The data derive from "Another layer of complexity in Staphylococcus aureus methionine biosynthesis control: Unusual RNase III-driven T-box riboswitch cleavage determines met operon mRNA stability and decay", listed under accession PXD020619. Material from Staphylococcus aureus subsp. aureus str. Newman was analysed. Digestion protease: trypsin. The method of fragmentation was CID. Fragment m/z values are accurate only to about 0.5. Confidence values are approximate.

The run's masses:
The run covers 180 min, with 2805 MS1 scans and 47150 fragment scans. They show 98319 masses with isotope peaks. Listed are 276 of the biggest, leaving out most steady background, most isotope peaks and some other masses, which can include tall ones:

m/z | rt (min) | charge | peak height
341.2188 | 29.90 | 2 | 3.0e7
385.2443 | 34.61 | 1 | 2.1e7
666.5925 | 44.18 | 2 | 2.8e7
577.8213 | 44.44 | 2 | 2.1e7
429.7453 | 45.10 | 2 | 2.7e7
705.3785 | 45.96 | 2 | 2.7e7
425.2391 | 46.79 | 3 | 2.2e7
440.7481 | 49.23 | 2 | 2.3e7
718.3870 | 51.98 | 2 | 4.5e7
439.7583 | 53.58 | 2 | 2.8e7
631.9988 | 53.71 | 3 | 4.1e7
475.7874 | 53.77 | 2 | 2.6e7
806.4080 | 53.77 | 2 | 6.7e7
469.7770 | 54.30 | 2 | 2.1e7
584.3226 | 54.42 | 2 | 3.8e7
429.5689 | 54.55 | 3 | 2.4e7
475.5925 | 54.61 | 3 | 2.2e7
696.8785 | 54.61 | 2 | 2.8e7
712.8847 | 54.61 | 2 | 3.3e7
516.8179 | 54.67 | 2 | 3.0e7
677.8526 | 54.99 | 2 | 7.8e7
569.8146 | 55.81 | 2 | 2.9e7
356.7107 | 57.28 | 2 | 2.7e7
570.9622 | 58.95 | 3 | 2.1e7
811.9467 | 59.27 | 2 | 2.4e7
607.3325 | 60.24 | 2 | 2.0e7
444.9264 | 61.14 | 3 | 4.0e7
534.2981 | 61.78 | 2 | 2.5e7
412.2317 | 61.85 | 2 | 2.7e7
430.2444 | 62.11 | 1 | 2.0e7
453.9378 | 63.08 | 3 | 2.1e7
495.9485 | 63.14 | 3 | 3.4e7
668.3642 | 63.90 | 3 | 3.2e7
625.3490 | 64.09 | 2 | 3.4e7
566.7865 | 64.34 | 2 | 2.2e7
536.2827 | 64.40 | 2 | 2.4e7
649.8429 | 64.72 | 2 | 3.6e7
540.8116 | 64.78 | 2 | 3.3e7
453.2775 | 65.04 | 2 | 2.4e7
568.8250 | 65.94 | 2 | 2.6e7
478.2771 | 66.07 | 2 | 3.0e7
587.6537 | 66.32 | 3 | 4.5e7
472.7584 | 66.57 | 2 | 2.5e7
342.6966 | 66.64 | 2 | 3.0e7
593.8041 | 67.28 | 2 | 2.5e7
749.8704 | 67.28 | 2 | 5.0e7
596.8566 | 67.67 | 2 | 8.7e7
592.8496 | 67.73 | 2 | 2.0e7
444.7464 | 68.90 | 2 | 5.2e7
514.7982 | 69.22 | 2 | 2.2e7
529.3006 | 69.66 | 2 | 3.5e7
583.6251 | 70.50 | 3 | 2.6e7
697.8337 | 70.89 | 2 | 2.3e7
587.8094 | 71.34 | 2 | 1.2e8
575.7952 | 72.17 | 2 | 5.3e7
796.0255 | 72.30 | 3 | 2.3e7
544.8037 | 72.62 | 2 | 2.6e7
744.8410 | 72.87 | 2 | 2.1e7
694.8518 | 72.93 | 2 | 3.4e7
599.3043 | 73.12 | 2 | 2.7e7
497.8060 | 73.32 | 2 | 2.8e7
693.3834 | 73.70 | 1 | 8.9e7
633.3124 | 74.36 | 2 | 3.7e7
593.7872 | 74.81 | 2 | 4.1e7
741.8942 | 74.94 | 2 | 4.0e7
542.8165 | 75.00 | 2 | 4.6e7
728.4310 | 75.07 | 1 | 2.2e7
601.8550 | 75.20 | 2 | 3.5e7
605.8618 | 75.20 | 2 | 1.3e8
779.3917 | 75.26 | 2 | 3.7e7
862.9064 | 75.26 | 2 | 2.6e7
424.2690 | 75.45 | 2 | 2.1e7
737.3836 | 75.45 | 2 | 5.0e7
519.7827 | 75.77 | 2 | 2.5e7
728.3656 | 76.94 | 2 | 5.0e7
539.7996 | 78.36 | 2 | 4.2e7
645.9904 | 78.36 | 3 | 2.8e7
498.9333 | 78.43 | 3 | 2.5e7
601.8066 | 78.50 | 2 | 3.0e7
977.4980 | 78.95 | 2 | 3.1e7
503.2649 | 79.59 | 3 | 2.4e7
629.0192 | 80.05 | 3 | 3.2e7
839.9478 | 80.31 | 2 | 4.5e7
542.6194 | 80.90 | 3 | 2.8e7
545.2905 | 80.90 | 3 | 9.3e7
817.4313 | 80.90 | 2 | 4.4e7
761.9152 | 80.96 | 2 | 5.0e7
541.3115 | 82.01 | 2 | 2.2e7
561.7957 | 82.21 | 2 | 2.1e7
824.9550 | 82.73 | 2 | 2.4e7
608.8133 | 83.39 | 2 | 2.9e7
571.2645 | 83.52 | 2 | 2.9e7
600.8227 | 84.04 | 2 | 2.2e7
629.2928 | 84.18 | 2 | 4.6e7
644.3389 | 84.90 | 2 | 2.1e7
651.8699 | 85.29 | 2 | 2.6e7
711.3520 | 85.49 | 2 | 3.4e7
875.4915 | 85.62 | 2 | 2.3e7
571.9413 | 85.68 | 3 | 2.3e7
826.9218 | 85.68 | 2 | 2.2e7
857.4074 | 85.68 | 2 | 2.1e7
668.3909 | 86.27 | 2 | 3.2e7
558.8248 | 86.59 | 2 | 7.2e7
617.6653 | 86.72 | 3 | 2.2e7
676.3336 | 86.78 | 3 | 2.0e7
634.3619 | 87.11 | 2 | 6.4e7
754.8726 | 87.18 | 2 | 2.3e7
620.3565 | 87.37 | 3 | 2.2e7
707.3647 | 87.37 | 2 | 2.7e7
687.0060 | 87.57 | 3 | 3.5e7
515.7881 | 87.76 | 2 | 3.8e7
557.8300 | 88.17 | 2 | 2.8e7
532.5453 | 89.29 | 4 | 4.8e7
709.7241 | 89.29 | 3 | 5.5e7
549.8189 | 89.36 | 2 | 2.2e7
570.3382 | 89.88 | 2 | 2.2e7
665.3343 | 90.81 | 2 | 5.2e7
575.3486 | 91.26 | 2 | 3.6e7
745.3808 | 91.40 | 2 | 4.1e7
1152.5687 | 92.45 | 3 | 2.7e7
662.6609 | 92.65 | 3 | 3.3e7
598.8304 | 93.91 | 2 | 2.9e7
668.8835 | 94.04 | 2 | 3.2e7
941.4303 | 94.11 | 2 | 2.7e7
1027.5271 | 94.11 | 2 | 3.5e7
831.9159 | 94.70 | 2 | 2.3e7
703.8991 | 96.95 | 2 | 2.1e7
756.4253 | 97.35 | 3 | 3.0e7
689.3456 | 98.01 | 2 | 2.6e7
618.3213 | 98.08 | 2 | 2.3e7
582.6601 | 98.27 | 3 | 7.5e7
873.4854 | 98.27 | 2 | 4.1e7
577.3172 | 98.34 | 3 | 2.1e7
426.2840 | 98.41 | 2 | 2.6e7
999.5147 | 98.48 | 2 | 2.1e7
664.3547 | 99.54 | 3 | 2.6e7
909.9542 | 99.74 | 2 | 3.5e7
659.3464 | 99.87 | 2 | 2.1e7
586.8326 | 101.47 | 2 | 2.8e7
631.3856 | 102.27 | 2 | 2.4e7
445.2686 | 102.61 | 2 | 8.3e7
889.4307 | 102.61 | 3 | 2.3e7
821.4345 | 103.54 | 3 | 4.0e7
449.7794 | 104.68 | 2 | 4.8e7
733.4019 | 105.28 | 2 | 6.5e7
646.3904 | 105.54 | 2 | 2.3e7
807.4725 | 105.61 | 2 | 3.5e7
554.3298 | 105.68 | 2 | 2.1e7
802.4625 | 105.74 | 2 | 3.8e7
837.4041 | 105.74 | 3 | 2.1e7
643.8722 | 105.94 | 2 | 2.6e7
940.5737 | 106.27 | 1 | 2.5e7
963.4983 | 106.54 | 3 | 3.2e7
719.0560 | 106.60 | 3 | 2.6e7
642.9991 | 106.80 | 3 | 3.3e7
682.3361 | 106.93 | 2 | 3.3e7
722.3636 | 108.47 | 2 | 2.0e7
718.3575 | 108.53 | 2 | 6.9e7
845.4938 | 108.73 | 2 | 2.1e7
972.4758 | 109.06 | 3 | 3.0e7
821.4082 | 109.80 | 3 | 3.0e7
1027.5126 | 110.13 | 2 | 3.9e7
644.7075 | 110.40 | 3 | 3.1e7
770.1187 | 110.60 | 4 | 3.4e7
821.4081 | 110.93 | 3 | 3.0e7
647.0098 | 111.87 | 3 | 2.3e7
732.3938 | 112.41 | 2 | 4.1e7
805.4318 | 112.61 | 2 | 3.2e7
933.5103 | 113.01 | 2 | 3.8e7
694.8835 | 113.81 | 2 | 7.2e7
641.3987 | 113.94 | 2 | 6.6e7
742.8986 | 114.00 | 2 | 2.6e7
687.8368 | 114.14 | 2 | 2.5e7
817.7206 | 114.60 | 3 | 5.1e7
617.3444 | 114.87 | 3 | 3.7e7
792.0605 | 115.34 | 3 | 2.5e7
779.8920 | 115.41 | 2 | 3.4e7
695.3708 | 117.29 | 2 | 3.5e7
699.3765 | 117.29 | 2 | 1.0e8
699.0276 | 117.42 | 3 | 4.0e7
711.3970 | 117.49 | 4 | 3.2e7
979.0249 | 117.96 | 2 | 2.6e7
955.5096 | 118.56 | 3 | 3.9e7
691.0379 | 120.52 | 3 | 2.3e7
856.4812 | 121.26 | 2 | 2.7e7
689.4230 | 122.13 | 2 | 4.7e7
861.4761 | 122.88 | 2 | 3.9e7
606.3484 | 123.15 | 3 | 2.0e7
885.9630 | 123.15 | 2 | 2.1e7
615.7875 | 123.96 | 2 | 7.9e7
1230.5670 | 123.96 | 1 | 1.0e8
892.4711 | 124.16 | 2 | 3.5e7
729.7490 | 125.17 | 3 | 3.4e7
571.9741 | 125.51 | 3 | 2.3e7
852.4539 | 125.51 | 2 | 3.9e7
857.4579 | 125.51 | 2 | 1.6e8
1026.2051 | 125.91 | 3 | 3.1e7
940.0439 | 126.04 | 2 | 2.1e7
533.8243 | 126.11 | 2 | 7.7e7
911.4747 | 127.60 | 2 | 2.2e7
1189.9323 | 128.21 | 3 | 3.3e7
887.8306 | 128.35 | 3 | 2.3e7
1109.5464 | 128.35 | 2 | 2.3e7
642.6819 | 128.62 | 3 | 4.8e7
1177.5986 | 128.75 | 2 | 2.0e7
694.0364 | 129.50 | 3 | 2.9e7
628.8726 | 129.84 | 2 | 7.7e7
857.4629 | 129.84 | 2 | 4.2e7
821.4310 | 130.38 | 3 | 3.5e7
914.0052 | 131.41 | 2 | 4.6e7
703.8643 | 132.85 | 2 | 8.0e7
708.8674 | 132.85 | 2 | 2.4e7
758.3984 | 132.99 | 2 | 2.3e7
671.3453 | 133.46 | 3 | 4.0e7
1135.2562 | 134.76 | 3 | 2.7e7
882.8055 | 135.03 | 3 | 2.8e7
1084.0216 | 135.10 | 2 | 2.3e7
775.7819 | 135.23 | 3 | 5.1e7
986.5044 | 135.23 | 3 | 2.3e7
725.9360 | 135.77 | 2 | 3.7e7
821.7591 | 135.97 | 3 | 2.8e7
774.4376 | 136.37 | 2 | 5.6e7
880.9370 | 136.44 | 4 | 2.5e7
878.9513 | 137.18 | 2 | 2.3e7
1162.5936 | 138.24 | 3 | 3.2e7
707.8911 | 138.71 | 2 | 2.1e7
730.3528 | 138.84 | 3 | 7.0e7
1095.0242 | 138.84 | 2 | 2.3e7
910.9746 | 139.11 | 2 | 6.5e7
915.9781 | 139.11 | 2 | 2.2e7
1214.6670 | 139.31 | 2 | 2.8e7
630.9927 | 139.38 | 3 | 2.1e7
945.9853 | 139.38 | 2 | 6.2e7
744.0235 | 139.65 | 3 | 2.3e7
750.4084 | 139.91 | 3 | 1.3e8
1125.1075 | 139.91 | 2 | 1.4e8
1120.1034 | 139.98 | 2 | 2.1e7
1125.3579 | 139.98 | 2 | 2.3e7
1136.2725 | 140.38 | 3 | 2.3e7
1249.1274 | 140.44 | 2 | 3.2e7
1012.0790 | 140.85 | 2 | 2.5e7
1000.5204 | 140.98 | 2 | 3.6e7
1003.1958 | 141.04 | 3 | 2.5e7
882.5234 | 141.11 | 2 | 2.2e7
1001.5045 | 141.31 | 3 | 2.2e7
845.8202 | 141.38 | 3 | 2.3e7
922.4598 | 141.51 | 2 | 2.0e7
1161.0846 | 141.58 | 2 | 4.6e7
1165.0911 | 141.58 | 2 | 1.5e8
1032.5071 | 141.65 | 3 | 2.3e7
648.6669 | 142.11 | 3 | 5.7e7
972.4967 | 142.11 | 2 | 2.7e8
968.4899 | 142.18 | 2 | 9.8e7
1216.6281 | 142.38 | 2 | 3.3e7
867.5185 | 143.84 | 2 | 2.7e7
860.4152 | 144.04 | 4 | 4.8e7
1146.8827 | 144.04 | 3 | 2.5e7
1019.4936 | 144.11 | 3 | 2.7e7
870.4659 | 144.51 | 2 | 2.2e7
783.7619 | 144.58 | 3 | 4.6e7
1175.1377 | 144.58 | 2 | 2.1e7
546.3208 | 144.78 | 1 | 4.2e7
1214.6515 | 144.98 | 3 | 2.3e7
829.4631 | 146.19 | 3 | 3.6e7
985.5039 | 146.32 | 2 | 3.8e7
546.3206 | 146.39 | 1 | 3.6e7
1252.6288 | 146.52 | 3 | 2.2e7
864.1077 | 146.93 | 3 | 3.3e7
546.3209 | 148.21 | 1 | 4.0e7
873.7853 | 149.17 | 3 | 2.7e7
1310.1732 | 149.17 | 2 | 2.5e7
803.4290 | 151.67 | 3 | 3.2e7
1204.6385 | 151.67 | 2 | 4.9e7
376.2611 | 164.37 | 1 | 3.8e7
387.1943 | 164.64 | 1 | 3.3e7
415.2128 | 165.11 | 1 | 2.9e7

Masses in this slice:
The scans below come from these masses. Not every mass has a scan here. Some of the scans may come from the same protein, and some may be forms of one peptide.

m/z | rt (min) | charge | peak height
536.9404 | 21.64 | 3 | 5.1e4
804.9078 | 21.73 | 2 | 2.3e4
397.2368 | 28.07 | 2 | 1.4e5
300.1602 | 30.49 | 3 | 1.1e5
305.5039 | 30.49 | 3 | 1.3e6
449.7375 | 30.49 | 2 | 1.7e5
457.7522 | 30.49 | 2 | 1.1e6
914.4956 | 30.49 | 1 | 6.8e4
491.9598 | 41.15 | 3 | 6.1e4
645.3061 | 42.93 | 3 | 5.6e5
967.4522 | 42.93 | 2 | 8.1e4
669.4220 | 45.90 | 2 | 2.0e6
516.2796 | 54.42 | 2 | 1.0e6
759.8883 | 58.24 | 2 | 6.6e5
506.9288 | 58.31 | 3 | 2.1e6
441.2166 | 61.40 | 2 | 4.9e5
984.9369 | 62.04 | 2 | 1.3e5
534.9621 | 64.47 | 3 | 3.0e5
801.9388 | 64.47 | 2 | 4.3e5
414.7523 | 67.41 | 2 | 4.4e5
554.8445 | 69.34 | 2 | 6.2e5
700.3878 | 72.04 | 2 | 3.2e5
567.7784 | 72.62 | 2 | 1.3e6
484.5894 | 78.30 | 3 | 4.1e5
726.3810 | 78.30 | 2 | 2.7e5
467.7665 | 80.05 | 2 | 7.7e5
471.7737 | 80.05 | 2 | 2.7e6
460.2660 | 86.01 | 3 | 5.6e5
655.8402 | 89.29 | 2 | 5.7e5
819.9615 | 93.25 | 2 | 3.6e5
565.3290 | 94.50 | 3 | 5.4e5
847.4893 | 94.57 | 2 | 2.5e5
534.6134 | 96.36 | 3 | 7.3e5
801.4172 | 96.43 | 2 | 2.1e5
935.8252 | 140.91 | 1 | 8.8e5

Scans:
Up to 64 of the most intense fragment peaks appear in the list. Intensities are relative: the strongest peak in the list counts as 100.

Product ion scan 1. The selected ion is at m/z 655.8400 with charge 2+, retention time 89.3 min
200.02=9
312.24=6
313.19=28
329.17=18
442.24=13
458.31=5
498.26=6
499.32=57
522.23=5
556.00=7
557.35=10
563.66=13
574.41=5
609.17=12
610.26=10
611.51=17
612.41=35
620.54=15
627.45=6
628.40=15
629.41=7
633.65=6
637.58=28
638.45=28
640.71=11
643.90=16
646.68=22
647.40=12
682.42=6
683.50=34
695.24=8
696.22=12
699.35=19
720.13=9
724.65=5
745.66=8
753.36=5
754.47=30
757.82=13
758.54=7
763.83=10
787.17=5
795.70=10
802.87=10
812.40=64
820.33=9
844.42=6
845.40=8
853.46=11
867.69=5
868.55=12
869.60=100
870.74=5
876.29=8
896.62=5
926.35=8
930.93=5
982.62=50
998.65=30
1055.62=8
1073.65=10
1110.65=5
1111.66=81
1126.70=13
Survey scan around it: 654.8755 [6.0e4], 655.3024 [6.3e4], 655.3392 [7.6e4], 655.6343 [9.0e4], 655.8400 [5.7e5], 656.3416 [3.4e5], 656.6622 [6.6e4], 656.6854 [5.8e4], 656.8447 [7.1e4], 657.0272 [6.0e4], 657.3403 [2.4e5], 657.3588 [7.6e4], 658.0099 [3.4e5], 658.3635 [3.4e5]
Fragment ions: {"y8": 869.60, "y10": 1111.66, "b8": 812.40, "y4": 499.32, "y9": 982.62, "y5": 612.41, "y6": 683.50, "b9": 998.65, "y7": 754.47, "y3": 313.19, "b7": 699.35, "b3": 329.17, "y11^2": 620.54, "b6": 628.40, "b4": 442.24, "b11": 1126.70, "b5": 557.35, "b2": 200.02, "b10": 1055.62, "b6 isotope": 629.41, "b7-NH3": 682.42, "b3-NH3": 312.24, "y8 isotope": 870.74}
Call: AQEIDAALWGAR[Label:13C(6)15N(4)] - high, 99%
Source protein: NH(3)-dependent NAD(+) synthetase (nadE, A0A380EL27)

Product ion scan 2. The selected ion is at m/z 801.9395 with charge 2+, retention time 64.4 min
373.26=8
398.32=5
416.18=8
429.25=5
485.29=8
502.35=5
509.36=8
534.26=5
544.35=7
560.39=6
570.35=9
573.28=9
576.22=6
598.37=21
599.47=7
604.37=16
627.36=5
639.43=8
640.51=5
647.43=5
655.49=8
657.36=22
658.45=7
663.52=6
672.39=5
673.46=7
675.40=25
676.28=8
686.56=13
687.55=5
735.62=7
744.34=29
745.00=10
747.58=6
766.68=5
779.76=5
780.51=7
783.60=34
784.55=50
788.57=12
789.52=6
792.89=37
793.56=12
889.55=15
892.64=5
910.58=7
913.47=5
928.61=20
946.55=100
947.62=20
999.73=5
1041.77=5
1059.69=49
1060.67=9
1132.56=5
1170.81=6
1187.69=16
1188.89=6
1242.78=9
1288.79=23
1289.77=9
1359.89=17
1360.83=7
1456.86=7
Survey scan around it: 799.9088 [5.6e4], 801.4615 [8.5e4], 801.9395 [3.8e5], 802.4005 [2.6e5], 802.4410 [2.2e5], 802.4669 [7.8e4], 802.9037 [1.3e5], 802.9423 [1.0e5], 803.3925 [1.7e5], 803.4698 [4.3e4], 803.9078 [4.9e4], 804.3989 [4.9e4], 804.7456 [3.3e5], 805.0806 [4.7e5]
Fragment ions: {"y9": 946.55, "y10": 1059.69, "p-H2O^2": 792.89, "y14^2": 744.34, "y6": 675.40, "y12": 1288.79, "b6": 657.36, "b9": 928.61, "y9 isotope": 947.62, "y13": 1359.89, "y5": 604.37, "y11": 1187.69, "y8": 889.55, "y7": 788.57, "y12 isotope": 1289.77, "b12": 1242.78, "y10 isotope": 1060.67, "b6-H2O": 639.43, "y6 isotope": 676.28, "b4": 416.18, "b9-H2O": 910.58, "y13 isotope": 1360.83, "b14": 1456.86, "b5": 544.35, "y7 isotope": 789.52, "b4-H2O": 398.32, "b10": 999.73, "y10-H2O": 1041.77}
Call: DKATQLGTIANETIK - high, 99%
Source protein: Uncharacterized protein (NWMN_1645, A0A0H3K8U0)

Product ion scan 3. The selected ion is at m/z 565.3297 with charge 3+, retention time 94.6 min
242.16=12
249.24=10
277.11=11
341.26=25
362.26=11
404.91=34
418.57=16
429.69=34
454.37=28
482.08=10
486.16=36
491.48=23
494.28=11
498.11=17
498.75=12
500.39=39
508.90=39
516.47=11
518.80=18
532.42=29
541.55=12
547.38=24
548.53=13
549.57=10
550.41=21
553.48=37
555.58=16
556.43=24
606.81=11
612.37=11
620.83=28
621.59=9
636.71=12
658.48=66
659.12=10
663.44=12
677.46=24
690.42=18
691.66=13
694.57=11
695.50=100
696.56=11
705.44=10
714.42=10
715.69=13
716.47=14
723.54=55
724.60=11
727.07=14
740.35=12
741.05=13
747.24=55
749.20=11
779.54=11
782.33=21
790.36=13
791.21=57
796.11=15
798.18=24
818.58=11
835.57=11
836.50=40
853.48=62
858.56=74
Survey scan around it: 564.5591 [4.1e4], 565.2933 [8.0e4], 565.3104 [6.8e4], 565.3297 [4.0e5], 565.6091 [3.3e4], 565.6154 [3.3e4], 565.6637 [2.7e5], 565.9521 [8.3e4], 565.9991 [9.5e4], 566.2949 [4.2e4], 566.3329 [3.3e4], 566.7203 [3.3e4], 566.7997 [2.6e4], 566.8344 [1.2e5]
Fragment ions: {"y6": 695.50, "y7": 858.56, "y13^2": 791.21, "y12^2": 747.24, "b6": 723.54, "b7": 836.50, "b8^2": 500.39, "y8^2": 486.16, "y7^2": 429.69, "b10^2": 620.83, "y4": 454.37, "y3": 341.26, "b11^2 or y6-H2O": 677.46, "y9^2 or y5-NH3": 550.41, "b12^2": 727.07, "y2": 242.16, "y6 isotope": 696.56, "b6 isotope": 724.60, "b6^2": 362.26, "b6-H2O": 705.44}
Call: LSK[Label:13C(6)15N(2)]EEQLYQLIVSK[Label:13C(6)15N(2)] - high, 99%
Source protein: DNA mismatch repair protein MutL (mutL, A6QGJ5)

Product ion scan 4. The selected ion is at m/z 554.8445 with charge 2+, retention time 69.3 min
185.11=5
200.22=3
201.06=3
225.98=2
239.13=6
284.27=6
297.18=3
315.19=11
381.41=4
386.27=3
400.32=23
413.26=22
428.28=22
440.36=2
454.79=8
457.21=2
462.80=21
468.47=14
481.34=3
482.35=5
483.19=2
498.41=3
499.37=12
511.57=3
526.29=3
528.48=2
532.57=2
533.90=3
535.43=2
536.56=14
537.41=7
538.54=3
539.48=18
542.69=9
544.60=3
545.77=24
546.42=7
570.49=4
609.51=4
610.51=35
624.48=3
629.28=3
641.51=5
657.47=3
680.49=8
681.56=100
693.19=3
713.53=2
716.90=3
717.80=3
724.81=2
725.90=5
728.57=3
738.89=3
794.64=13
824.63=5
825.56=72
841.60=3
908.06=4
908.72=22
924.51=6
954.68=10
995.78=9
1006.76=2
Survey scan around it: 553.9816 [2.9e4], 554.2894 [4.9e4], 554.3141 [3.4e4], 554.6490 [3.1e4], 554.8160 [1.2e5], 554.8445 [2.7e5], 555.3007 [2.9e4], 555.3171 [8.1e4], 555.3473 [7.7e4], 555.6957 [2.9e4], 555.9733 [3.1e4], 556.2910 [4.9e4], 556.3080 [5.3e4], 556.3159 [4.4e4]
Fragment ions: {"y7": 681.56, "y6": 610.51, "p-H2O^2": 545.77, "a4": 400.32, "y9": 908.72, "b4": 428.28, "y5": 539.48, "y4": 468.47, "y8": 794.64, "b5": 499.37, "b3": 315.19, "b10": 954.68, "y10": 995.78, "b9-NH3": 824.63, "b7": 641.51, "b5-NH3": 482.35, "b6": 570.49, "y3": 381.41, "b3-H2O": 297.18, "b9": 841.60, "b8": 728.57, "b5-H2O": 481.34, "y10^2": 498.41, "b7-NH3": 624.48}
Call: ISNIAAASLIK[Label:13C(6)15N(2)] - high, 99%
Source protein: 5-methyltetrahydrofolate-homocysteine methyltransferase (metH, A0A0H3KAS5)

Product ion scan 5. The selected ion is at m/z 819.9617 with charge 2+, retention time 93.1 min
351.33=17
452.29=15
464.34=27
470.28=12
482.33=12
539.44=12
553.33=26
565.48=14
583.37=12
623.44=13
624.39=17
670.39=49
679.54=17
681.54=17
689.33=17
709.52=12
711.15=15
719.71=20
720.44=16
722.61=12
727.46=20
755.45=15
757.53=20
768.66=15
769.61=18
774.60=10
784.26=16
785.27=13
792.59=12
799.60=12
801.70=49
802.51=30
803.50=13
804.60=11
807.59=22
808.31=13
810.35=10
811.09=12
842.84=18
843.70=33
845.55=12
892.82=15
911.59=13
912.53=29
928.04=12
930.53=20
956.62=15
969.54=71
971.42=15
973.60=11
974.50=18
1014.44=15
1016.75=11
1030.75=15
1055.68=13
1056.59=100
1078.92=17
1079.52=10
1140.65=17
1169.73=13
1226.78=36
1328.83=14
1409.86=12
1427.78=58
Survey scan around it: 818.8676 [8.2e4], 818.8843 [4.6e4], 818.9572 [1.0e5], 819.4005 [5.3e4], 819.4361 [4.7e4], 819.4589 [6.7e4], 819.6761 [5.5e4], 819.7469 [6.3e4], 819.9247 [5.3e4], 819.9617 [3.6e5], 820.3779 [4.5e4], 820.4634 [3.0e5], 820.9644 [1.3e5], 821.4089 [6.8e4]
Fragment ions: {"y11": 1056.59, "y10": 969.54, "b15": 1427.78, "b7 or y14^2": 670.39, "y13": 1226.78, "y9 or b10": 912.53, "y7 or b8": 727.46, "b5-H2O": 452.29, "b14": 1328.83, "b6-H2O": 565.48, "y12": 1169.73, "b5": 470.28, "b15-H2O": 1409.86, "p-H2O^2": 811.09, "b6": 583.37, "b8-H2O or y7-H2O": 709.52}
Call: SLVLGISGGQDSTLVGK[Label:13C(6)15N(2)] - high, 99%
Source protein: NH(3)-dependent NAD(+) synthetase (nadE, A0A380EL27)

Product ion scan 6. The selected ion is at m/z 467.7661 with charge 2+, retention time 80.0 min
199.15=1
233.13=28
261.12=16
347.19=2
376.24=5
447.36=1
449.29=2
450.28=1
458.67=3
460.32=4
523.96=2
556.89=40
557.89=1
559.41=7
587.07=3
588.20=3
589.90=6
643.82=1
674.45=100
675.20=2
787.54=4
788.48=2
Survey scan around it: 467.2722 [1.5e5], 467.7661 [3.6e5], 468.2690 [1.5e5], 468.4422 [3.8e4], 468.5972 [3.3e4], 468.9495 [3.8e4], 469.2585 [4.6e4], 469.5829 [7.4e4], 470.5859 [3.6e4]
Fragment ions: {"y6": 674.45, "a2": 233.13, "b2": 261.12, "y5": 559.41, "b3": 376.24, "y4": 460.32, "y7": 787.54, "y3": 347.19, "b7": 788.48}
Call: FIDVLAEK - high, 99%
Source protein: Adenylosuccinate lyase (purB, Q99SX9)

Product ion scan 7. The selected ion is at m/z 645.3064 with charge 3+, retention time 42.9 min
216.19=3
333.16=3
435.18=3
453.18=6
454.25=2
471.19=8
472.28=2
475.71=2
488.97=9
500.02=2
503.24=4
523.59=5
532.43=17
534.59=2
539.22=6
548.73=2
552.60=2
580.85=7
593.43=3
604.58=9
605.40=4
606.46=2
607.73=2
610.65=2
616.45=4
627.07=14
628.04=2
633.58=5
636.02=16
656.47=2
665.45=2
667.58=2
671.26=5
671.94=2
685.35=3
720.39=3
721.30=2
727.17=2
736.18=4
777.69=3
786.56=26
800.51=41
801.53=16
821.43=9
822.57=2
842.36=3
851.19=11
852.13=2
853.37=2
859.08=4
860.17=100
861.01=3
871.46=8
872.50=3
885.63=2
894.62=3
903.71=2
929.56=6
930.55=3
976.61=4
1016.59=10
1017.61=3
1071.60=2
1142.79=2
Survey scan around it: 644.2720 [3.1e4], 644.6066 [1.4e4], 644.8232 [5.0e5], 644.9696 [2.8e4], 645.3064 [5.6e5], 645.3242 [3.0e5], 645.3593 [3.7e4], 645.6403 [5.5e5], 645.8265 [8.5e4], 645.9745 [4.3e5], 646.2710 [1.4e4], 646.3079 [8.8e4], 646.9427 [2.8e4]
Fragment ions: {"y14^2": 860.17, "y13^2": 786.56, "y9^2": 532.43, "y14-H2O^2": 851.19, "y7": 821.43, "b7": 871.46, "y12^2": 736.18, "y6": 720.39, "b7 isotope": 872.50, "b5": 593.43, "b2": 216.19, "b15^2": 894.62, "y7 isotope": 822.57}
Call: SKFTEYDNKTDESIEK - high, 99%
Source protein: Uncharacterized protein (NWMN_1645, A0A0H3K8U0)

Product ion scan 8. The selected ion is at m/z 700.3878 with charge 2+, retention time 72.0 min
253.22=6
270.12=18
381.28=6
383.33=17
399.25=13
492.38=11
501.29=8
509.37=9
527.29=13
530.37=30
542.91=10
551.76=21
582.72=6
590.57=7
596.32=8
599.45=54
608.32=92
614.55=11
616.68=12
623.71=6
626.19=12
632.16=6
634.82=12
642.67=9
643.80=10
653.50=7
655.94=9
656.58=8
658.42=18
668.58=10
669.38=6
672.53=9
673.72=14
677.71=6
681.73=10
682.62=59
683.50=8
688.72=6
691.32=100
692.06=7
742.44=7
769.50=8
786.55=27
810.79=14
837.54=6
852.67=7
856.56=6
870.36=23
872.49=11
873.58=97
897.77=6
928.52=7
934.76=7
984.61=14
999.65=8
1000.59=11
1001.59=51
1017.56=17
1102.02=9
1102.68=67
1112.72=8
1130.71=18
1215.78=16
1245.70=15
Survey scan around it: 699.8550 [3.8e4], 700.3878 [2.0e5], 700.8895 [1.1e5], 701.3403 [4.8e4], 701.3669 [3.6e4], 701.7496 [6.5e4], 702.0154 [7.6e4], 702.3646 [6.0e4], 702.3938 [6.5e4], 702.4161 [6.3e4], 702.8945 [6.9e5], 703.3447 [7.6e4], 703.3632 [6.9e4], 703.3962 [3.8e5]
Fragment ions: {"p-H2O^2": 691.32, "y7": 873.58, "y10^2": 608.32, "y9": 1102.68, "y10-H2O^2": 599.45, "y8": 1001.59, "y4": 530.37, "y6": 786.55, "b8": 870.36, "y9^2": 551.76, "y5": 658.42, "y2": 270.12, "b10": 1130.71, "y3": 383.33, "b9": 1017.56, "y10": 1215.78, "b11": 1245.70, "y8-NH3": 984.61, "b5": 527.29, "b4": 399.25, "b9-NH3": 1000.59, "b6": 614.55, "b5-H2O": 509.37, "b9-H2O": 999.65, "b6-H2O": 596.32, "y8^2": 501.29, "y6-NH3": 769.50, "b10-H2O": 1112.72, "b7": 742.44, "b8-H2O": 852.67, "y2-NH3": 253.22, "y7-NH3": 856.56, "b4-H2O": 381.28}
Call: LALTQSQQFIDK[Label:13C(6)15N(2)] - high, 99%
Source protein: Porphobilinogen deaminase (hemC, A6QHK4)

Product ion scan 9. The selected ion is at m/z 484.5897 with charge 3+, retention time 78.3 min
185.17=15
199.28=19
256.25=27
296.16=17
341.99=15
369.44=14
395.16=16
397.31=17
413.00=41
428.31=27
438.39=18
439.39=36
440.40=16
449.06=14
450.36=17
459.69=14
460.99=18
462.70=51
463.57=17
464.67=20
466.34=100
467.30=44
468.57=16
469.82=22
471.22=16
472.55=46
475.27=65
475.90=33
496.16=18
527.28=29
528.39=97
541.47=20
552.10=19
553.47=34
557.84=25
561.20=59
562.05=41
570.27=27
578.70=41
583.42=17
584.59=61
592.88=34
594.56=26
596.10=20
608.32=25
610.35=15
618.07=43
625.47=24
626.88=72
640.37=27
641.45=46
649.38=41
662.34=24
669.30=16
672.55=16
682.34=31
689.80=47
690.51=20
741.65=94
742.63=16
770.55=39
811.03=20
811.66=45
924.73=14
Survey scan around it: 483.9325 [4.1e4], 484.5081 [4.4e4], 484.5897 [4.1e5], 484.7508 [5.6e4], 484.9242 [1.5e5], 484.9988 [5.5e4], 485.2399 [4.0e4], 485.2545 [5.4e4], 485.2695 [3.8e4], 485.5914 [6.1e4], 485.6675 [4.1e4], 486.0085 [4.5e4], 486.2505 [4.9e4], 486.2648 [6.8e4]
Fragment ions: {"y4": 528.39, "b8^2": 462.70, "y5": 641.45, "b7": 811.66, "b11^2": 649.38, "y6": 770.55, "b5": 553.47, "b10^2": 592.88, "b6": 682.34, "y3^2": 199.28, "y7^2": 450.36, "y3": 397.31, "b3": 395.16, "b6^2": 341.99, "b8": 924.73}
Call: R[Label:13C(6)15N(4)]IDSAEEIMELK[Label:13C(6)15N(2)] - high, 99%
Source protein: NH(3)-dependent NAD(+) synthetase (nadE, A0A380EL27)

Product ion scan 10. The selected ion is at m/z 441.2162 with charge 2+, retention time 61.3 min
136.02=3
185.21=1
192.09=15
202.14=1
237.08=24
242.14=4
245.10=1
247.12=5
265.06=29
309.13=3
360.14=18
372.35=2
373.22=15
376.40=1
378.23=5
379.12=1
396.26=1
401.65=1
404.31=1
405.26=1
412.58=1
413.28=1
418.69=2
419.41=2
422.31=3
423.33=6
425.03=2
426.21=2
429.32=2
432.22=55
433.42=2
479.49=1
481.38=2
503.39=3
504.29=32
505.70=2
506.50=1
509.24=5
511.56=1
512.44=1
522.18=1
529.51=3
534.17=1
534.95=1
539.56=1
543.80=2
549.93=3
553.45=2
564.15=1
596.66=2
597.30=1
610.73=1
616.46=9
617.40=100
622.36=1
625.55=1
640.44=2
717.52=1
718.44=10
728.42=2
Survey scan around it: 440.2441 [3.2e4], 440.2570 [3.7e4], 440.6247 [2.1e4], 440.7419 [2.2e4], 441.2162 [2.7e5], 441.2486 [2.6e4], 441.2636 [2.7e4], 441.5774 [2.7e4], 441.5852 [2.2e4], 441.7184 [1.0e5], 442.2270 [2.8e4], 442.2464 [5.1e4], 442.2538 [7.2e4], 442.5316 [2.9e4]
Fragment ions: {"y5": 617.40, "p-H2O^2": 432.22, "y4": 504.29, "b2": 265.06, "a2": 237.08, "b3-H2O": 360.14, "y3": 373.22, "y6": 718.44, "b2-H2O": 247.12, "b3": 378.23, "b4": 509.24, "y2": 242.14, "y5^2": 309.13, "b5": 640.44, "b3 isotope": 379.12}
Call: YTLMMGR[Label:13C(6)15N(4)] - high, 99%
Source protein: Adenylosuccinate lyase (purB, Q99SX9)

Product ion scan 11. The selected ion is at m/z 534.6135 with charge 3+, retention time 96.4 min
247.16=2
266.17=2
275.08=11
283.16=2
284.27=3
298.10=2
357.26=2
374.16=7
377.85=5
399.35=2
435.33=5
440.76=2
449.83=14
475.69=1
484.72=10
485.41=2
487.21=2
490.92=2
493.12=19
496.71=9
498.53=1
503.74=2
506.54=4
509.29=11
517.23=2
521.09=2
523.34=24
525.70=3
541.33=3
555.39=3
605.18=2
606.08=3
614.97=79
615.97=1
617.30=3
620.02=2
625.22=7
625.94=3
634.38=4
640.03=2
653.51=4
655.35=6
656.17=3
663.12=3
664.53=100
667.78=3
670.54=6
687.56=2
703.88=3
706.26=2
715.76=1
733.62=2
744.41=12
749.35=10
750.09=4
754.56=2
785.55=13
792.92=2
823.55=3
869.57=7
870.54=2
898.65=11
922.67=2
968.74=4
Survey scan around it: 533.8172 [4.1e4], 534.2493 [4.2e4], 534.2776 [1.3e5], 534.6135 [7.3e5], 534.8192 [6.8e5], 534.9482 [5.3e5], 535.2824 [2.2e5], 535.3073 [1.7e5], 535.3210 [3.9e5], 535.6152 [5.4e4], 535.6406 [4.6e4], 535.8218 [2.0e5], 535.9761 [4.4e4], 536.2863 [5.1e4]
Fragment ions: {"y11^2": 664.53, "y10^2": 614.97, "y12^2": 744.41, "b2": 275.08, "y8^2": 484.72, "y12^3": 496.71, "y7": 869.57, "b3": 374.16, "y6^2": 377.85, "y7^2": 435.33, "y5": 653.51, "y8": 968.74, "b5": 634.38, "y4": 506.54, "y9^2": 541.33, "y6": 754.56, "y7 isotope": 870.54}
Call: NC[Carbamidomethyl]VFLVDTFHTLK[Label:13C(6)15N(2)] - high, 99%
Source protein: NH(3)-dependent NAD(+) synthetase (nadE, A0A380EL27)

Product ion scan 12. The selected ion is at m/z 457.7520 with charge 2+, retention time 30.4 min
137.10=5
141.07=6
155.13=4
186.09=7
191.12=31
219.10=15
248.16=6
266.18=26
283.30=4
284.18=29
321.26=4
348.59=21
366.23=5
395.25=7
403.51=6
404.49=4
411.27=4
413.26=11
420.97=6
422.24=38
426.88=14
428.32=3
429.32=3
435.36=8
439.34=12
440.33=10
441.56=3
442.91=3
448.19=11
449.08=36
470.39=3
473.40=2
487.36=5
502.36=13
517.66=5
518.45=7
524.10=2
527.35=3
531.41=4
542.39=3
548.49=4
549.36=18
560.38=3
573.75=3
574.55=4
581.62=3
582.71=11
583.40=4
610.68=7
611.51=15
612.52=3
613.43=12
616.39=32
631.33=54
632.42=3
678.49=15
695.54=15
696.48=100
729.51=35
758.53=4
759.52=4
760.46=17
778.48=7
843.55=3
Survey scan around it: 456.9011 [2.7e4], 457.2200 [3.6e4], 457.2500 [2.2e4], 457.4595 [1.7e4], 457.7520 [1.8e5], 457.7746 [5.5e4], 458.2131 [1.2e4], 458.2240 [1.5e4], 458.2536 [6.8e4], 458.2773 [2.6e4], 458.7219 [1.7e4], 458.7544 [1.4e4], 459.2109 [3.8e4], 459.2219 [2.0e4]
Fragment ions: {"y5": 696.48, "b5": 631.33, "y6^2": 422.24, "p-H2O^2": 449.08, "a2": 191.12, "y2": 284.18, "y2-H2O or y4-H2O^2": 266.18, "y4": 549.36, "b6": 760.46, "b2": 219.10, "y5-H2O": 678.49, "b4": 502.36, "b5-H2O": 613.43, "y3": 413.26, "y3-H2O": 395.25, "b3": 366.23, "y1": 155.13, "y4-H2O": 531.41, "b5 isotope": 632.42, "y6": 843.55}
Call: AFFK[Label:13C(6)15N(2)]EEK[Label:13C(6)15N(2)] - high, 99%
Source protein: Uncharacterized protein (NWMN_1645, A0A0H3K8U0)

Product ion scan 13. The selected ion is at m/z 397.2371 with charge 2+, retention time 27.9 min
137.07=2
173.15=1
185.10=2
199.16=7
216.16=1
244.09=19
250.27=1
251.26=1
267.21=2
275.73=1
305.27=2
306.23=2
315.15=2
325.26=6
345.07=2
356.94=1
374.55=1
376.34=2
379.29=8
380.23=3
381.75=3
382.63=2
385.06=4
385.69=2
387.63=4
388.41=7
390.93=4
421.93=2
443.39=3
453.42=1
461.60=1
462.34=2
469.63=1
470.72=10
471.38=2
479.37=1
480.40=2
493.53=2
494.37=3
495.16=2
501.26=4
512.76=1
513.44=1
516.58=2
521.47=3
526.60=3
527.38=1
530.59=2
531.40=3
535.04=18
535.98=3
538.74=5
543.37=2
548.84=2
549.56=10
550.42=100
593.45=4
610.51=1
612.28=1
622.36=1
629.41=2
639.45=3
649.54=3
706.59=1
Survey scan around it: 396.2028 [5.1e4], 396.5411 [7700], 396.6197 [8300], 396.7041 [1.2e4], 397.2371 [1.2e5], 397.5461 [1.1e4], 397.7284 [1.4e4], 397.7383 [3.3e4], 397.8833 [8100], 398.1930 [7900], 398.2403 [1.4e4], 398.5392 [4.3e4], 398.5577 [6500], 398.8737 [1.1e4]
Fragment ions: {"y5": 550.42, "b3": 244.09, "p-H2O^2": 388.41, "y6^2": 325.26, "b7": 639.45, "y6": 649.54}
Call: SGVPNAIK[Label:13C(6)15N(2)] - high, 99%
Source protein: NH(3)-dependent NAD(+) synthetase (nadE, A0A380EL27)

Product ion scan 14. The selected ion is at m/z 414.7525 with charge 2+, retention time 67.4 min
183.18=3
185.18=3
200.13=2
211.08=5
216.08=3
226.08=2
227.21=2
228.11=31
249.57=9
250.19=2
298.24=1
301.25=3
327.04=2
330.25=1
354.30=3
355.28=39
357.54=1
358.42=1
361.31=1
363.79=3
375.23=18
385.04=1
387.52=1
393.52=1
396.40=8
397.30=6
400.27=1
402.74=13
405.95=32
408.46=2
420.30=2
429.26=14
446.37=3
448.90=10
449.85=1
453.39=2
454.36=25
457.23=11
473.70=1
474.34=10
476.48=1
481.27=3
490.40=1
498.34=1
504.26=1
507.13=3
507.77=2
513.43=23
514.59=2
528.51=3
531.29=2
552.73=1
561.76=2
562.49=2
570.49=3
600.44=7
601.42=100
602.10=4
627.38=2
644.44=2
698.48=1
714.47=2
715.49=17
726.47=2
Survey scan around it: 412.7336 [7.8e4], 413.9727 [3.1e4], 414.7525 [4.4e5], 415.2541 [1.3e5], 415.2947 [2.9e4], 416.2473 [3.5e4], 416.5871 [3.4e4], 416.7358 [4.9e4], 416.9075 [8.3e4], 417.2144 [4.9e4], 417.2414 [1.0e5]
Fragment ions: {"y5": 601.42, "y3": 355.28, "p-H2O^2": 405.95, "b2": 228.11, "y4": 454.36, "b5-H2O": 513.43, "b3": 375.23, "y6": 715.49, "b4-NH3": 457.23, "b4": 474.34, "b2-NH3": 211.08, "y5^2": 301.25, "a4": 446.37, "y1": 185.18, "a2": 200.13, "b6-NH3": 627.38, "b5-H2O isotope": 514.59}
Call: INFVGIR[Label:13C(6)15N(4)] - high, 99%
Source protein: NH(3)-dependent NAD(+) synthetase (nadE, A0A380EL27)

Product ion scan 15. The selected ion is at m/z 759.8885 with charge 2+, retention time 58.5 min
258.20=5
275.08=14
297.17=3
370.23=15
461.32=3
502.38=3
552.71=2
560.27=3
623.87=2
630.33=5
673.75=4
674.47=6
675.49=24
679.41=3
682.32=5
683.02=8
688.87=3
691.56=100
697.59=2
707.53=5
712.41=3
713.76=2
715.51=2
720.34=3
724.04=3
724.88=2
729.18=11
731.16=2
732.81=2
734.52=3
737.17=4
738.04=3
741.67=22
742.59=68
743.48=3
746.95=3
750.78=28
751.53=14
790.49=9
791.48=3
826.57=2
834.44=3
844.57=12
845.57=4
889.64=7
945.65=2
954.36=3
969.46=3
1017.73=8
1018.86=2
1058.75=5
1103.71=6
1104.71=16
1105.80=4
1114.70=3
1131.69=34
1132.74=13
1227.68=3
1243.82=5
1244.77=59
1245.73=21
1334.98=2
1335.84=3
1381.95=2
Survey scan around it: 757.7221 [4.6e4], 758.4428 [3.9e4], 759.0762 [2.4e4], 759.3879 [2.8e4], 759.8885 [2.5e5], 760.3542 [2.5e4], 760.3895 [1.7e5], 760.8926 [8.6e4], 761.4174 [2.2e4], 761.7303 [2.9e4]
Fragment ions: {"y11^2": 691.56, "y10": 1244.77, "y9": 1131.69, "p-H2O^2": 750.78, "y5": 675.49, "y10 isotope": 1245.73, "b3-H2O": 370.23, "b2": 275.08, "y9 isotope": 1132.74, "b7": 844.57, "y6": 790.49, "y8": 1017.73, "y7": 889.64, "b5": 630.33, "b9": 1058.75, "b7 isotope": 845.57, "y2-NH3": 297.17, "y10-NH3": 1227.68, "b4": 502.38, "y9-NH3": 1114.70, "b6-NH3": 712.41, "y6 isotope": 791.48, "y3": 461.32, "b8": 945.65, "b7-H2O": 826.57, "y11": 1381.95, "y8 isotope": 1018.86}
Call: HHLNQVDTIFER[Label:13C(6)15N(4)] - high, 99%
Source protein: Adenylosuccinate lyase (purB, Q99SX9)

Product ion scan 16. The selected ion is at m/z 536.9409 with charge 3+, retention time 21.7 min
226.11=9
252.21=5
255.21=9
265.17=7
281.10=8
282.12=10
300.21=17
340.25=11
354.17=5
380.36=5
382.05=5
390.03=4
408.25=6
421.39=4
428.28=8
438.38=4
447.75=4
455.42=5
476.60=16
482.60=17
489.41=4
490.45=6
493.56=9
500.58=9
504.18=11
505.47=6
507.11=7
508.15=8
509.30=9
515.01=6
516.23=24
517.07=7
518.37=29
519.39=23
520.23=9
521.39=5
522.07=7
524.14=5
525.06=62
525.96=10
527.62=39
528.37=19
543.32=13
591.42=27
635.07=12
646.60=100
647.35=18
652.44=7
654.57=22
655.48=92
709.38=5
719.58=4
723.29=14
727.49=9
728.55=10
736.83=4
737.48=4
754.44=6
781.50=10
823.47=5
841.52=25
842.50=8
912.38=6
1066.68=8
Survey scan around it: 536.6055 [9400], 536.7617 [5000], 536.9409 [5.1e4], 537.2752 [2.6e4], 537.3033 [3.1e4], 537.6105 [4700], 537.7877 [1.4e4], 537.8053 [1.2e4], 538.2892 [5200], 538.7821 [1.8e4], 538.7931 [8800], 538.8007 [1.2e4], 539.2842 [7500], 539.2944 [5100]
Fragment ions: {"y11-H2O^2": 646.60, "y11^2": 655.48, "y9-H2O^2": 525.06, "y5": 591.42, "y7": 841.52, "b2": 300.21, "y12^2": 723.29, "b4": 543.32, "y3": 340.25, "b2-H2O": 282.12, "y2": 226.11, "y7 isotope": 842.50, "y9": 1066.68, "y6": 754.44, "y4": 455.42, "y7-H2O": 823.47, "y7^2": 421.39}
Call: YK[Label:13C(6)15N(2)]QDPQSYK[Label:13C(6)15N(2)]DNAK[Label:13C(6)15N(2)] - high, 99%
Source protein: Uncharacterized protein (NWMN_1645, A0A0H3K8U0)

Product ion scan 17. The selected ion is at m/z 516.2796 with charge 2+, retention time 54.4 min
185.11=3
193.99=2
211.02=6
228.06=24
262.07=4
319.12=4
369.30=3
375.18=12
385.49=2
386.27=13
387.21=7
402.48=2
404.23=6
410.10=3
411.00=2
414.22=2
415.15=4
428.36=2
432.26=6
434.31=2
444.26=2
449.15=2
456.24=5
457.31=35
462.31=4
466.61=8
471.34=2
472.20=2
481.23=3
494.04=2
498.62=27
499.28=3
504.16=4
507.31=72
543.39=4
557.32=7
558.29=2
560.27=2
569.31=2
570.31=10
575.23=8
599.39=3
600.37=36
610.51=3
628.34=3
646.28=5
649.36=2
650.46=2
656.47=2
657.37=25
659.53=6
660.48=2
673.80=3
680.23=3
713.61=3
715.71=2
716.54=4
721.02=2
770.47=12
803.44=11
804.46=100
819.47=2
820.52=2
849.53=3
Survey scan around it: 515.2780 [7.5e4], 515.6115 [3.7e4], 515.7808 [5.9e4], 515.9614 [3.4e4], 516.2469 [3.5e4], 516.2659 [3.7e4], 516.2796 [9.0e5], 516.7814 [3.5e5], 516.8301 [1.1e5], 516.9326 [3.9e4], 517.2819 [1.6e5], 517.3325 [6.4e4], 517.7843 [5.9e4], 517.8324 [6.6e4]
Fragment ions: {"y7": 804.46, "p-H2O^2": 507.31, "y4": 457.31, "y6": 657.37, "b2": 228.06, "y3": 386.27, "b3": 375.18, "y5": 570.31, "b5": 575.23, "b5-H2O": 557.32, "b2-NH3": 211.02, "b6": 646.28, "b4": 462.31, "y1": 185.11, "b6-H2O": 628.34, "b4-H2O": 444.26}
Call: VQFSIASNR[Label:13C(6)15N(4)] - high, 99%
Source protein: NH(3)-dependent NAD(+) synthetase (nadE, A0A380EL27)

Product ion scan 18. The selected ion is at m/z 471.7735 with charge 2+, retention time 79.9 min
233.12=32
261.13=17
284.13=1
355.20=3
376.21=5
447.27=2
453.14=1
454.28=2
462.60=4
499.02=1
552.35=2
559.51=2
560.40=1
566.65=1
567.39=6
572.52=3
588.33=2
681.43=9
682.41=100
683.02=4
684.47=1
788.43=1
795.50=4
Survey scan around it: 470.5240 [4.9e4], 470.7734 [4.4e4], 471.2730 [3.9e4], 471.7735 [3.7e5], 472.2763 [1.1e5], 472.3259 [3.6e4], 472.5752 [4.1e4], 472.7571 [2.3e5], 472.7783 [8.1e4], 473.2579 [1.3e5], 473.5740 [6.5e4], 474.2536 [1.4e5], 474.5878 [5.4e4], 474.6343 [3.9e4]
Compared with scan 6, the neutral mass is about 8.01 Da heavier. Recurring here: scan 6's b2, b3 and b7. Shifted by that mass: that scan's y3 to 355.20, y5 to 567.39, y6 to 682.41, y7 to 795.50.
Fragment ions: {"y6": 682.41, "a2": 233.12, "b2": 261.13, "y5": 567.39, "b3": 376.21, "y7": 795.50, "y3": 355.20, "b5": 588.33, "y2": 284.13, "b7": 788.43}
Call: FIDVLAEK[Label:13C(6)15N(2)] - high, 99%
Source protein: Adenylosuccinate lyase (purB, Q99SX9)

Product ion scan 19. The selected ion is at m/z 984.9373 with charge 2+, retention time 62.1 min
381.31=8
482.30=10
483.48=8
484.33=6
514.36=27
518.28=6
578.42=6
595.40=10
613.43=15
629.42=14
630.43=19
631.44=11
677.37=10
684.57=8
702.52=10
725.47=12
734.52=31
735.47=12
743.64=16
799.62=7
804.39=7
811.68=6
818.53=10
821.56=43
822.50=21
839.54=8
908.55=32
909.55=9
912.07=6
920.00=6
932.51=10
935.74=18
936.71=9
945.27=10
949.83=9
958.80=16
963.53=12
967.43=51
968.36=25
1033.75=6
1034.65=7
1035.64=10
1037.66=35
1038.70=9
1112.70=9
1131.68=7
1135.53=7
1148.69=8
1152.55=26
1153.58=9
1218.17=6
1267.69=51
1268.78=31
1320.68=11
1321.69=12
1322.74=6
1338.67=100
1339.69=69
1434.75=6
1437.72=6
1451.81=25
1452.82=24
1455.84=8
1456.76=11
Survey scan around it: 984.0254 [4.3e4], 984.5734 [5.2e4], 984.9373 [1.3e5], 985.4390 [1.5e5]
Fragment ions: {"y12": 1338.67, "y12 isotope": 1339.69, "y11": 1267.69, "y7": 821.56, "y9": 1037.66, "y8": 908.55, "y6": 734.52, "y11 isotope": 1268.78, "y4": 514.36, "y10": 1152.55, "y13": 1451.81, "y13 isotope": 1452.82, "y7 isotope": 822.50, "b6-H2O": 613.43, "y12-NH3": 1321.69, "y6 isotope": 735.47, "b6": 631.44, "y12-H2O": 1320.68, "y5": 677.37, "b7": 702.52, "b9": 932.51, "y10 isotope": 1153.58, "y9 isotope": 1038.70, "y8 isotope": 909.55, "b14": 1455.84, "b11": 1148.69, "b7-H2O": 684.57, "y10-NH3": 1135.53, "b8-H2O": 799.62, "b14-H2O": 1437.72, "y13-NH3": 1434.75, "y12-NH3 isotope": 1322.74, "b5": 518.28}
Call: TSESLIADDESSGYNNTR[Label:13C(6)15N(4)] - high, 99%
Source protein: DNA mismatch repair protein MutL (mutL, A6QGJ5)

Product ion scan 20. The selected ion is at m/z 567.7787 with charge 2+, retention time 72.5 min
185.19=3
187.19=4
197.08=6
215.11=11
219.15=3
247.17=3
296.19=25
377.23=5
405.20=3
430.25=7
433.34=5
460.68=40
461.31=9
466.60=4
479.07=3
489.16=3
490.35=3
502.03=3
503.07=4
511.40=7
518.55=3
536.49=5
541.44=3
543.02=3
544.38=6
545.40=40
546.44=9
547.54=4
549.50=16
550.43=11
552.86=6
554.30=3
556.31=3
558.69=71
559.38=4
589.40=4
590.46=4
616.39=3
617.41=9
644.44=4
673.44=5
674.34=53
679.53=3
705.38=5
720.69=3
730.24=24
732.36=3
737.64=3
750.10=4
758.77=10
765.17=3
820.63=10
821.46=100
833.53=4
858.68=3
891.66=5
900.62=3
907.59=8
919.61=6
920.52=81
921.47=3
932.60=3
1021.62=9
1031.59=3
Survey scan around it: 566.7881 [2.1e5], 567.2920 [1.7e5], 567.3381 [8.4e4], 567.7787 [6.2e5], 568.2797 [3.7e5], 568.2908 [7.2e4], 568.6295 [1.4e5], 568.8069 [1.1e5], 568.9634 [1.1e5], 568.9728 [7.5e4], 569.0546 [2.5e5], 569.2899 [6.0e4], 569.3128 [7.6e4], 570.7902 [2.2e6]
Fragment ions: {"y6": 821.46, "y7": 920.52, "p-H2O^2": 558.69, "y5": 674.34, "y7^2": 460.68, "y4": 545.40, "b3-H2O": 296.19, "b2": 215.11, "y4 isotope": 546.44, "b4": 461.31, "y8": 1021.62, "y8^2": 511.40, "y3": 430.25, "a4": 433.34, "b6": 705.38, "b5": 590.46, "a2": 187.19, "y7 isotope": 921.47, "y1": 185.19}
Call: LTVFEDNMR[Label:13C(6)15N(4)] - high, 99%
Source protein: Adenylosuccinate lyase (purB, Q99SX9)

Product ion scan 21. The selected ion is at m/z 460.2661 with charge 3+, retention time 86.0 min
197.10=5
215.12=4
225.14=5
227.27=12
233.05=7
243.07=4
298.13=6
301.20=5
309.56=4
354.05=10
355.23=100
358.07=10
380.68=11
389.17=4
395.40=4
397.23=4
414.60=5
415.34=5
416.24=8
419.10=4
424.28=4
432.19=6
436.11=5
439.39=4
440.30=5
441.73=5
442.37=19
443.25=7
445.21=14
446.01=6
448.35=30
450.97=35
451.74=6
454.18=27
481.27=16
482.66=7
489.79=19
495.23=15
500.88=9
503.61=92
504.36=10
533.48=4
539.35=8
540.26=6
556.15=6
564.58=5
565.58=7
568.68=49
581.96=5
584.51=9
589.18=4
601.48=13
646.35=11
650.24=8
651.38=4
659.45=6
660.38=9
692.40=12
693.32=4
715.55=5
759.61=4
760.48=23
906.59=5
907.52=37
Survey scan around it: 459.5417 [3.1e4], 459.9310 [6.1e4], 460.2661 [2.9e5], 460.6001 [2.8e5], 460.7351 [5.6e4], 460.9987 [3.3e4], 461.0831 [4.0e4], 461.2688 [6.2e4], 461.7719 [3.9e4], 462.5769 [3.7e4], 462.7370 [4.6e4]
Against scan 14, this peptide measures about 550.29 Da heavier. The peaks in common include scan 14's y3, y5 and y6.
Fragment ions: {"y3": 355.23, "y10^2": 568.68, "b8-H2O": 907.52, "b7-H2O": 760.48, "y5": 601.48, "b6-H2O": 646.35, "b7-H2O^2": 380.68, "y6^2": 358.07, "y2": 298.13, "y6": 715.55, "b2-H2O": 225.14, "b4-H2O": 397.23, "b2": 243.07, "a2": 215.12}
Call: ELGDK[Label:13C(6)15N(2)]INFVGIR[Label:13C(6)15N(4)] - high, 99%
Source protein: NH(3)-dependent NAD(+) synthetase (nadE, A0A380EL27)

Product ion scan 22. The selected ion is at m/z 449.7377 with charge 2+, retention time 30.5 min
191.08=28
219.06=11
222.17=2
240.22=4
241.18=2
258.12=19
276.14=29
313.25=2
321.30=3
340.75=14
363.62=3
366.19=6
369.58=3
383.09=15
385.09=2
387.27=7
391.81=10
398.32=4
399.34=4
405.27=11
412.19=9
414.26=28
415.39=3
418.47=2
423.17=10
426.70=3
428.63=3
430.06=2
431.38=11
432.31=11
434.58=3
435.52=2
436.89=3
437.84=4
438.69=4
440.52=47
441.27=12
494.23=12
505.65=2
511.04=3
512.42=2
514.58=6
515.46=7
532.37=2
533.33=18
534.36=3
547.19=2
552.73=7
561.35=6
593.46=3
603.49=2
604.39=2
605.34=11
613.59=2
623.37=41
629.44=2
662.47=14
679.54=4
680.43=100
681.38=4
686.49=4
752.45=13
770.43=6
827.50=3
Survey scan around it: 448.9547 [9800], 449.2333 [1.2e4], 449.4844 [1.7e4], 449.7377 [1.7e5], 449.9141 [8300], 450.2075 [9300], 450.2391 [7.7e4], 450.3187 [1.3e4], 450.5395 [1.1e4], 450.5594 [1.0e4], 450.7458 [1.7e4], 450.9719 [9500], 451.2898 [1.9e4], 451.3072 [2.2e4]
Compared with scan 12, the neutral mass is about 16.03 Da lighter. The peaks in common include that scan's b2 and b3. Moved by the same mass, divided by the ion's charge: scan 12's y4 to 533.33, y5 to 680.43, y6 to 827.50, y6^2 to 414.26.
Fragment ions: {"y5": 680.43, "p-H2O^2": 440.52, "b5": 623.37, "y2": 276.14, "y6^2": 414.26, "a2": 191.08, "y2-H2O or y4-H2O^2": 258.12, "y4": 533.33, "y5-H2O": 662.47, "y5^2": 340.75, "b6": 752.45, "b4": 494.23, "b5-H2O": 605.34, "b2": 219.06, "y3": 405.27, "y3-H2O": 387.27, "b3": 366.19, "y5 isotope": 681.38, "y6": 827.50, "y4 isotope": 534.36}
Call: AFFKEEK - high, 99%
Source protein: Uncharacterized protein (NWMN_1645, A0A0H3K8U0)

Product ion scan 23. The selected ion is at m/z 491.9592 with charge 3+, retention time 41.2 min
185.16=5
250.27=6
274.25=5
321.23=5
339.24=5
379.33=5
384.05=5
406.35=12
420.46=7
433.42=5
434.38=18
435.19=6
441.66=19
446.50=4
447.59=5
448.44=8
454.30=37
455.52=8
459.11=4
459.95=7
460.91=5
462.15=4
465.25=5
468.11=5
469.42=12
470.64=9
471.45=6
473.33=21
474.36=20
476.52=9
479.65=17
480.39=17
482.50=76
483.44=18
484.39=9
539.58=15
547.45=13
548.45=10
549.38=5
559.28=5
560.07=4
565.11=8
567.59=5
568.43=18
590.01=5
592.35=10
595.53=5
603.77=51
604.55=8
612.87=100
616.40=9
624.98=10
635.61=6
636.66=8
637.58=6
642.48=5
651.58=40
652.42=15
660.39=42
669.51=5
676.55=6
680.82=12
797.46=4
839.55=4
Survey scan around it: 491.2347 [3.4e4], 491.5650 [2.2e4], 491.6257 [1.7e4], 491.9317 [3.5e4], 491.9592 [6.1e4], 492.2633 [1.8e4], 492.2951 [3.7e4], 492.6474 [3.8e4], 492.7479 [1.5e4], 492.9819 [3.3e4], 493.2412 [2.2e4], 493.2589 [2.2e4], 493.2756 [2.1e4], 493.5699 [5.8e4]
Fragment ions: {"y10^2": 612.87, "y11^3": 454.30, "b10-H2O^2": 568.43, "y3": 434.38, "y4": 547.45, "y11^2": 680.82, "y6^2": 420.46, "b2": 250.27, "y3 isotope": 435.19, "y5": 676.55, "b3": 379.33, "y2": 321.23, "y1": 185.16, "y6": 839.55}
Call: LK[Label:13C(6)15N(2)]EQGAYEIIK[Label:13C(6)15N(2)]R[Label:13C(6)15N(4)] - high, 99%
Source protein: Porphobilinogen deaminase (hemC, A6QHK4)

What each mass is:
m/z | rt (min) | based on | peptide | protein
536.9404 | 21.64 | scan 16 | YK[Label:13C(6)15N(2)]QDPQSYK[Label:13C(6)15N(2)]DNAK[Label:13C(6)15N(2)] | Uncharacterized protein (A0A0H3K8U0)
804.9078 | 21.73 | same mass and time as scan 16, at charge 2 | YK[Label:13C(6)15N(2)]QDPQSYK[Label:13C(6)15N(2)]DNAK[Label:13C(6)15N(2)] | Uncharacterized protein (A0A0H3K8U0)
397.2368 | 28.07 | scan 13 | SGVPNAIK[Label:13C(6)15N(2)] | nadE
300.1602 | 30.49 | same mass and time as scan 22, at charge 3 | AFFKEEK | Uncharacterized protein (A0A0H3K8U0)
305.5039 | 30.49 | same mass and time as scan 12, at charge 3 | AFFK[Label:13C(6)15N(2)]EEK[Label:13C(6)15N(2)] | Uncharacterized protein (A0A0H3K8U0)
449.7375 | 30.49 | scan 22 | AFFKEEK | Uncharacterized protein (A0A0H3K8U0)
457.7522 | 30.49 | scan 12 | AFFK[Label:13C(6)15N(2)]EEK[Label:13C(6)15N(2)] | Uncharacterized protein (A0A0H3K8U0)
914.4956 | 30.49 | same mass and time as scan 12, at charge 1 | AFFK[Label:13C(6)15N(2)]EEK[Label:13C(6)15N(2)] | Uncharacterized protein (A0A0H3K8U0)
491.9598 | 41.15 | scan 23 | LK[Label:13C(6)15N(2)]EQGAYEIIK[Label:13C(6)15N(2)]R[Label:13C(6)15N(4)] | hemC
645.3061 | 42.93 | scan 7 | SKFTEYDNKTDESIEK | Uncharacterized protein (A0A0H3K8U0)
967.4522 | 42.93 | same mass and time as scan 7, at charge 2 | SKFTEYDNKTDESIEK | Uncharacterized protein (A0A0H3K8U0)
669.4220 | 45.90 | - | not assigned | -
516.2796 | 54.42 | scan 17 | VQFSIASNR[Label:13C(6)15N(4)] | nadE
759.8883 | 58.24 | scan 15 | HHLNQVDTIFER[Label:13C(6)15N(4)] | purB
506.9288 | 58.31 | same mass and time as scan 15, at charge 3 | HHLNQVDTIFER[Label:13C(6)15N(4)] | purB
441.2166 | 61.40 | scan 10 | YTLMMGR[Label:13C(6)15N(4)] | purB
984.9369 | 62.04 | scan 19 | TSESLIADDESSGYNNTR[Label:13C(6)15N(4)] | mutL
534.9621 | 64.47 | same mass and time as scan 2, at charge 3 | DKATQLGTIANETIK | Uncharacterized protein (A0A0H3K8U0)
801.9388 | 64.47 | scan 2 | DKATQLGTIANETIK | Uncharacterized protein (A0A0H3K8U0)
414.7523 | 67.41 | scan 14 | INFVGIR[Label:13C(6)15N(4)] | nadE
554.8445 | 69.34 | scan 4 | ISNIAAASLIK[Label:13C(6)15N(2)] | metH
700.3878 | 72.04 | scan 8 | LALTQSQQFIDK[Label:13C(6)15N(2)] | hemC
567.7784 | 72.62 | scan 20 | LTVFEDNMR[Label:13C(6)15N(4)] | purB
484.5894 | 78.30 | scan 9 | R[Label:13C(6)15N(4)]IDSAEEIMELK[Label:13C(6)15N(2)] | nadE
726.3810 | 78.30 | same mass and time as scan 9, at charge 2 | R[Label:13C(6)15N(4)]IDSAEEIMELK[Label:13C(6)15N(2)] | nadE
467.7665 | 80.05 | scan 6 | FIDVLAEK | purB
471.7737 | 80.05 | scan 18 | FIDVLAEK[Label:13C(6)15N(2)] | purB
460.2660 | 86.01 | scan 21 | ELGDK[Label:13C(6)15N(2)]INFVGIR[Label:13C(6)15N(4)] | nadE
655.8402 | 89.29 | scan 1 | AQEIDAALWGAR[Label:13C(6)15N(4)] | nadE
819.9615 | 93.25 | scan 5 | SLVLGISGGQDSTLVGK[Label:13C(6)15N(2)] | nadE
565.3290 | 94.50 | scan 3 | LSK[Label:13C(6)15N(2)]EEQLYQLIVSK[Label:13C(6)15N(2)] | mutL
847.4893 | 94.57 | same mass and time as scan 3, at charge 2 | LSK[Label:13C(6)15N(2)]EEQLYQLIVSK[Label:13C(6)15N(2)] | mutL
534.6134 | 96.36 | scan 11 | NC[Carbamidomethyl]VFLVDTFHTLK[Label:13C(6)15N(2)] | nadE
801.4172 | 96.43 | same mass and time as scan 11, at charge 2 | NC[Carbamidomethyl]VFLVDTFHTLK[Label:13C(6)15N(2)] | nadE
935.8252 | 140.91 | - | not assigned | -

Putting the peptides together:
- Scans 1, 5, 9, 11, 13, 14, 17 and 21: 8 peptides of NH(3)-dependent NAD(+) synthetase (nadE, A0A380EL27). These scans cover residues 64-75, 126-146, 150-161, 405-416, 431-447 and 532-540 of its 661 residues.
- Scans 2, 7, 12, 16 and 22: 4 peptides of Uncharacterized protein (NWMN_1645, A0A0H3K8U0). These scans cover residues 38-65 and 84-106 of its 140 residues.
- Scans 3 and 19: 2 peptides of DNA mismatch repair protein MutL (mutL, A6QGJ5). These scans cover residues 307-320 and 403-420 of its 669 residues.
- Scans 6, 10, 15, 18 and 20: 4 peptides of Adenylosuccinate lyase (purB, Q99SX9). These scans cover residues 120-127, 133-139, 334-342 and 416-427 of its 431 residues.
- Scans 8 and 23: 2 peptides of Porphobilinogen deaminase (hemC, A6QHK4). These scans cover residues 13-24 and 292-303 of its 308 residues.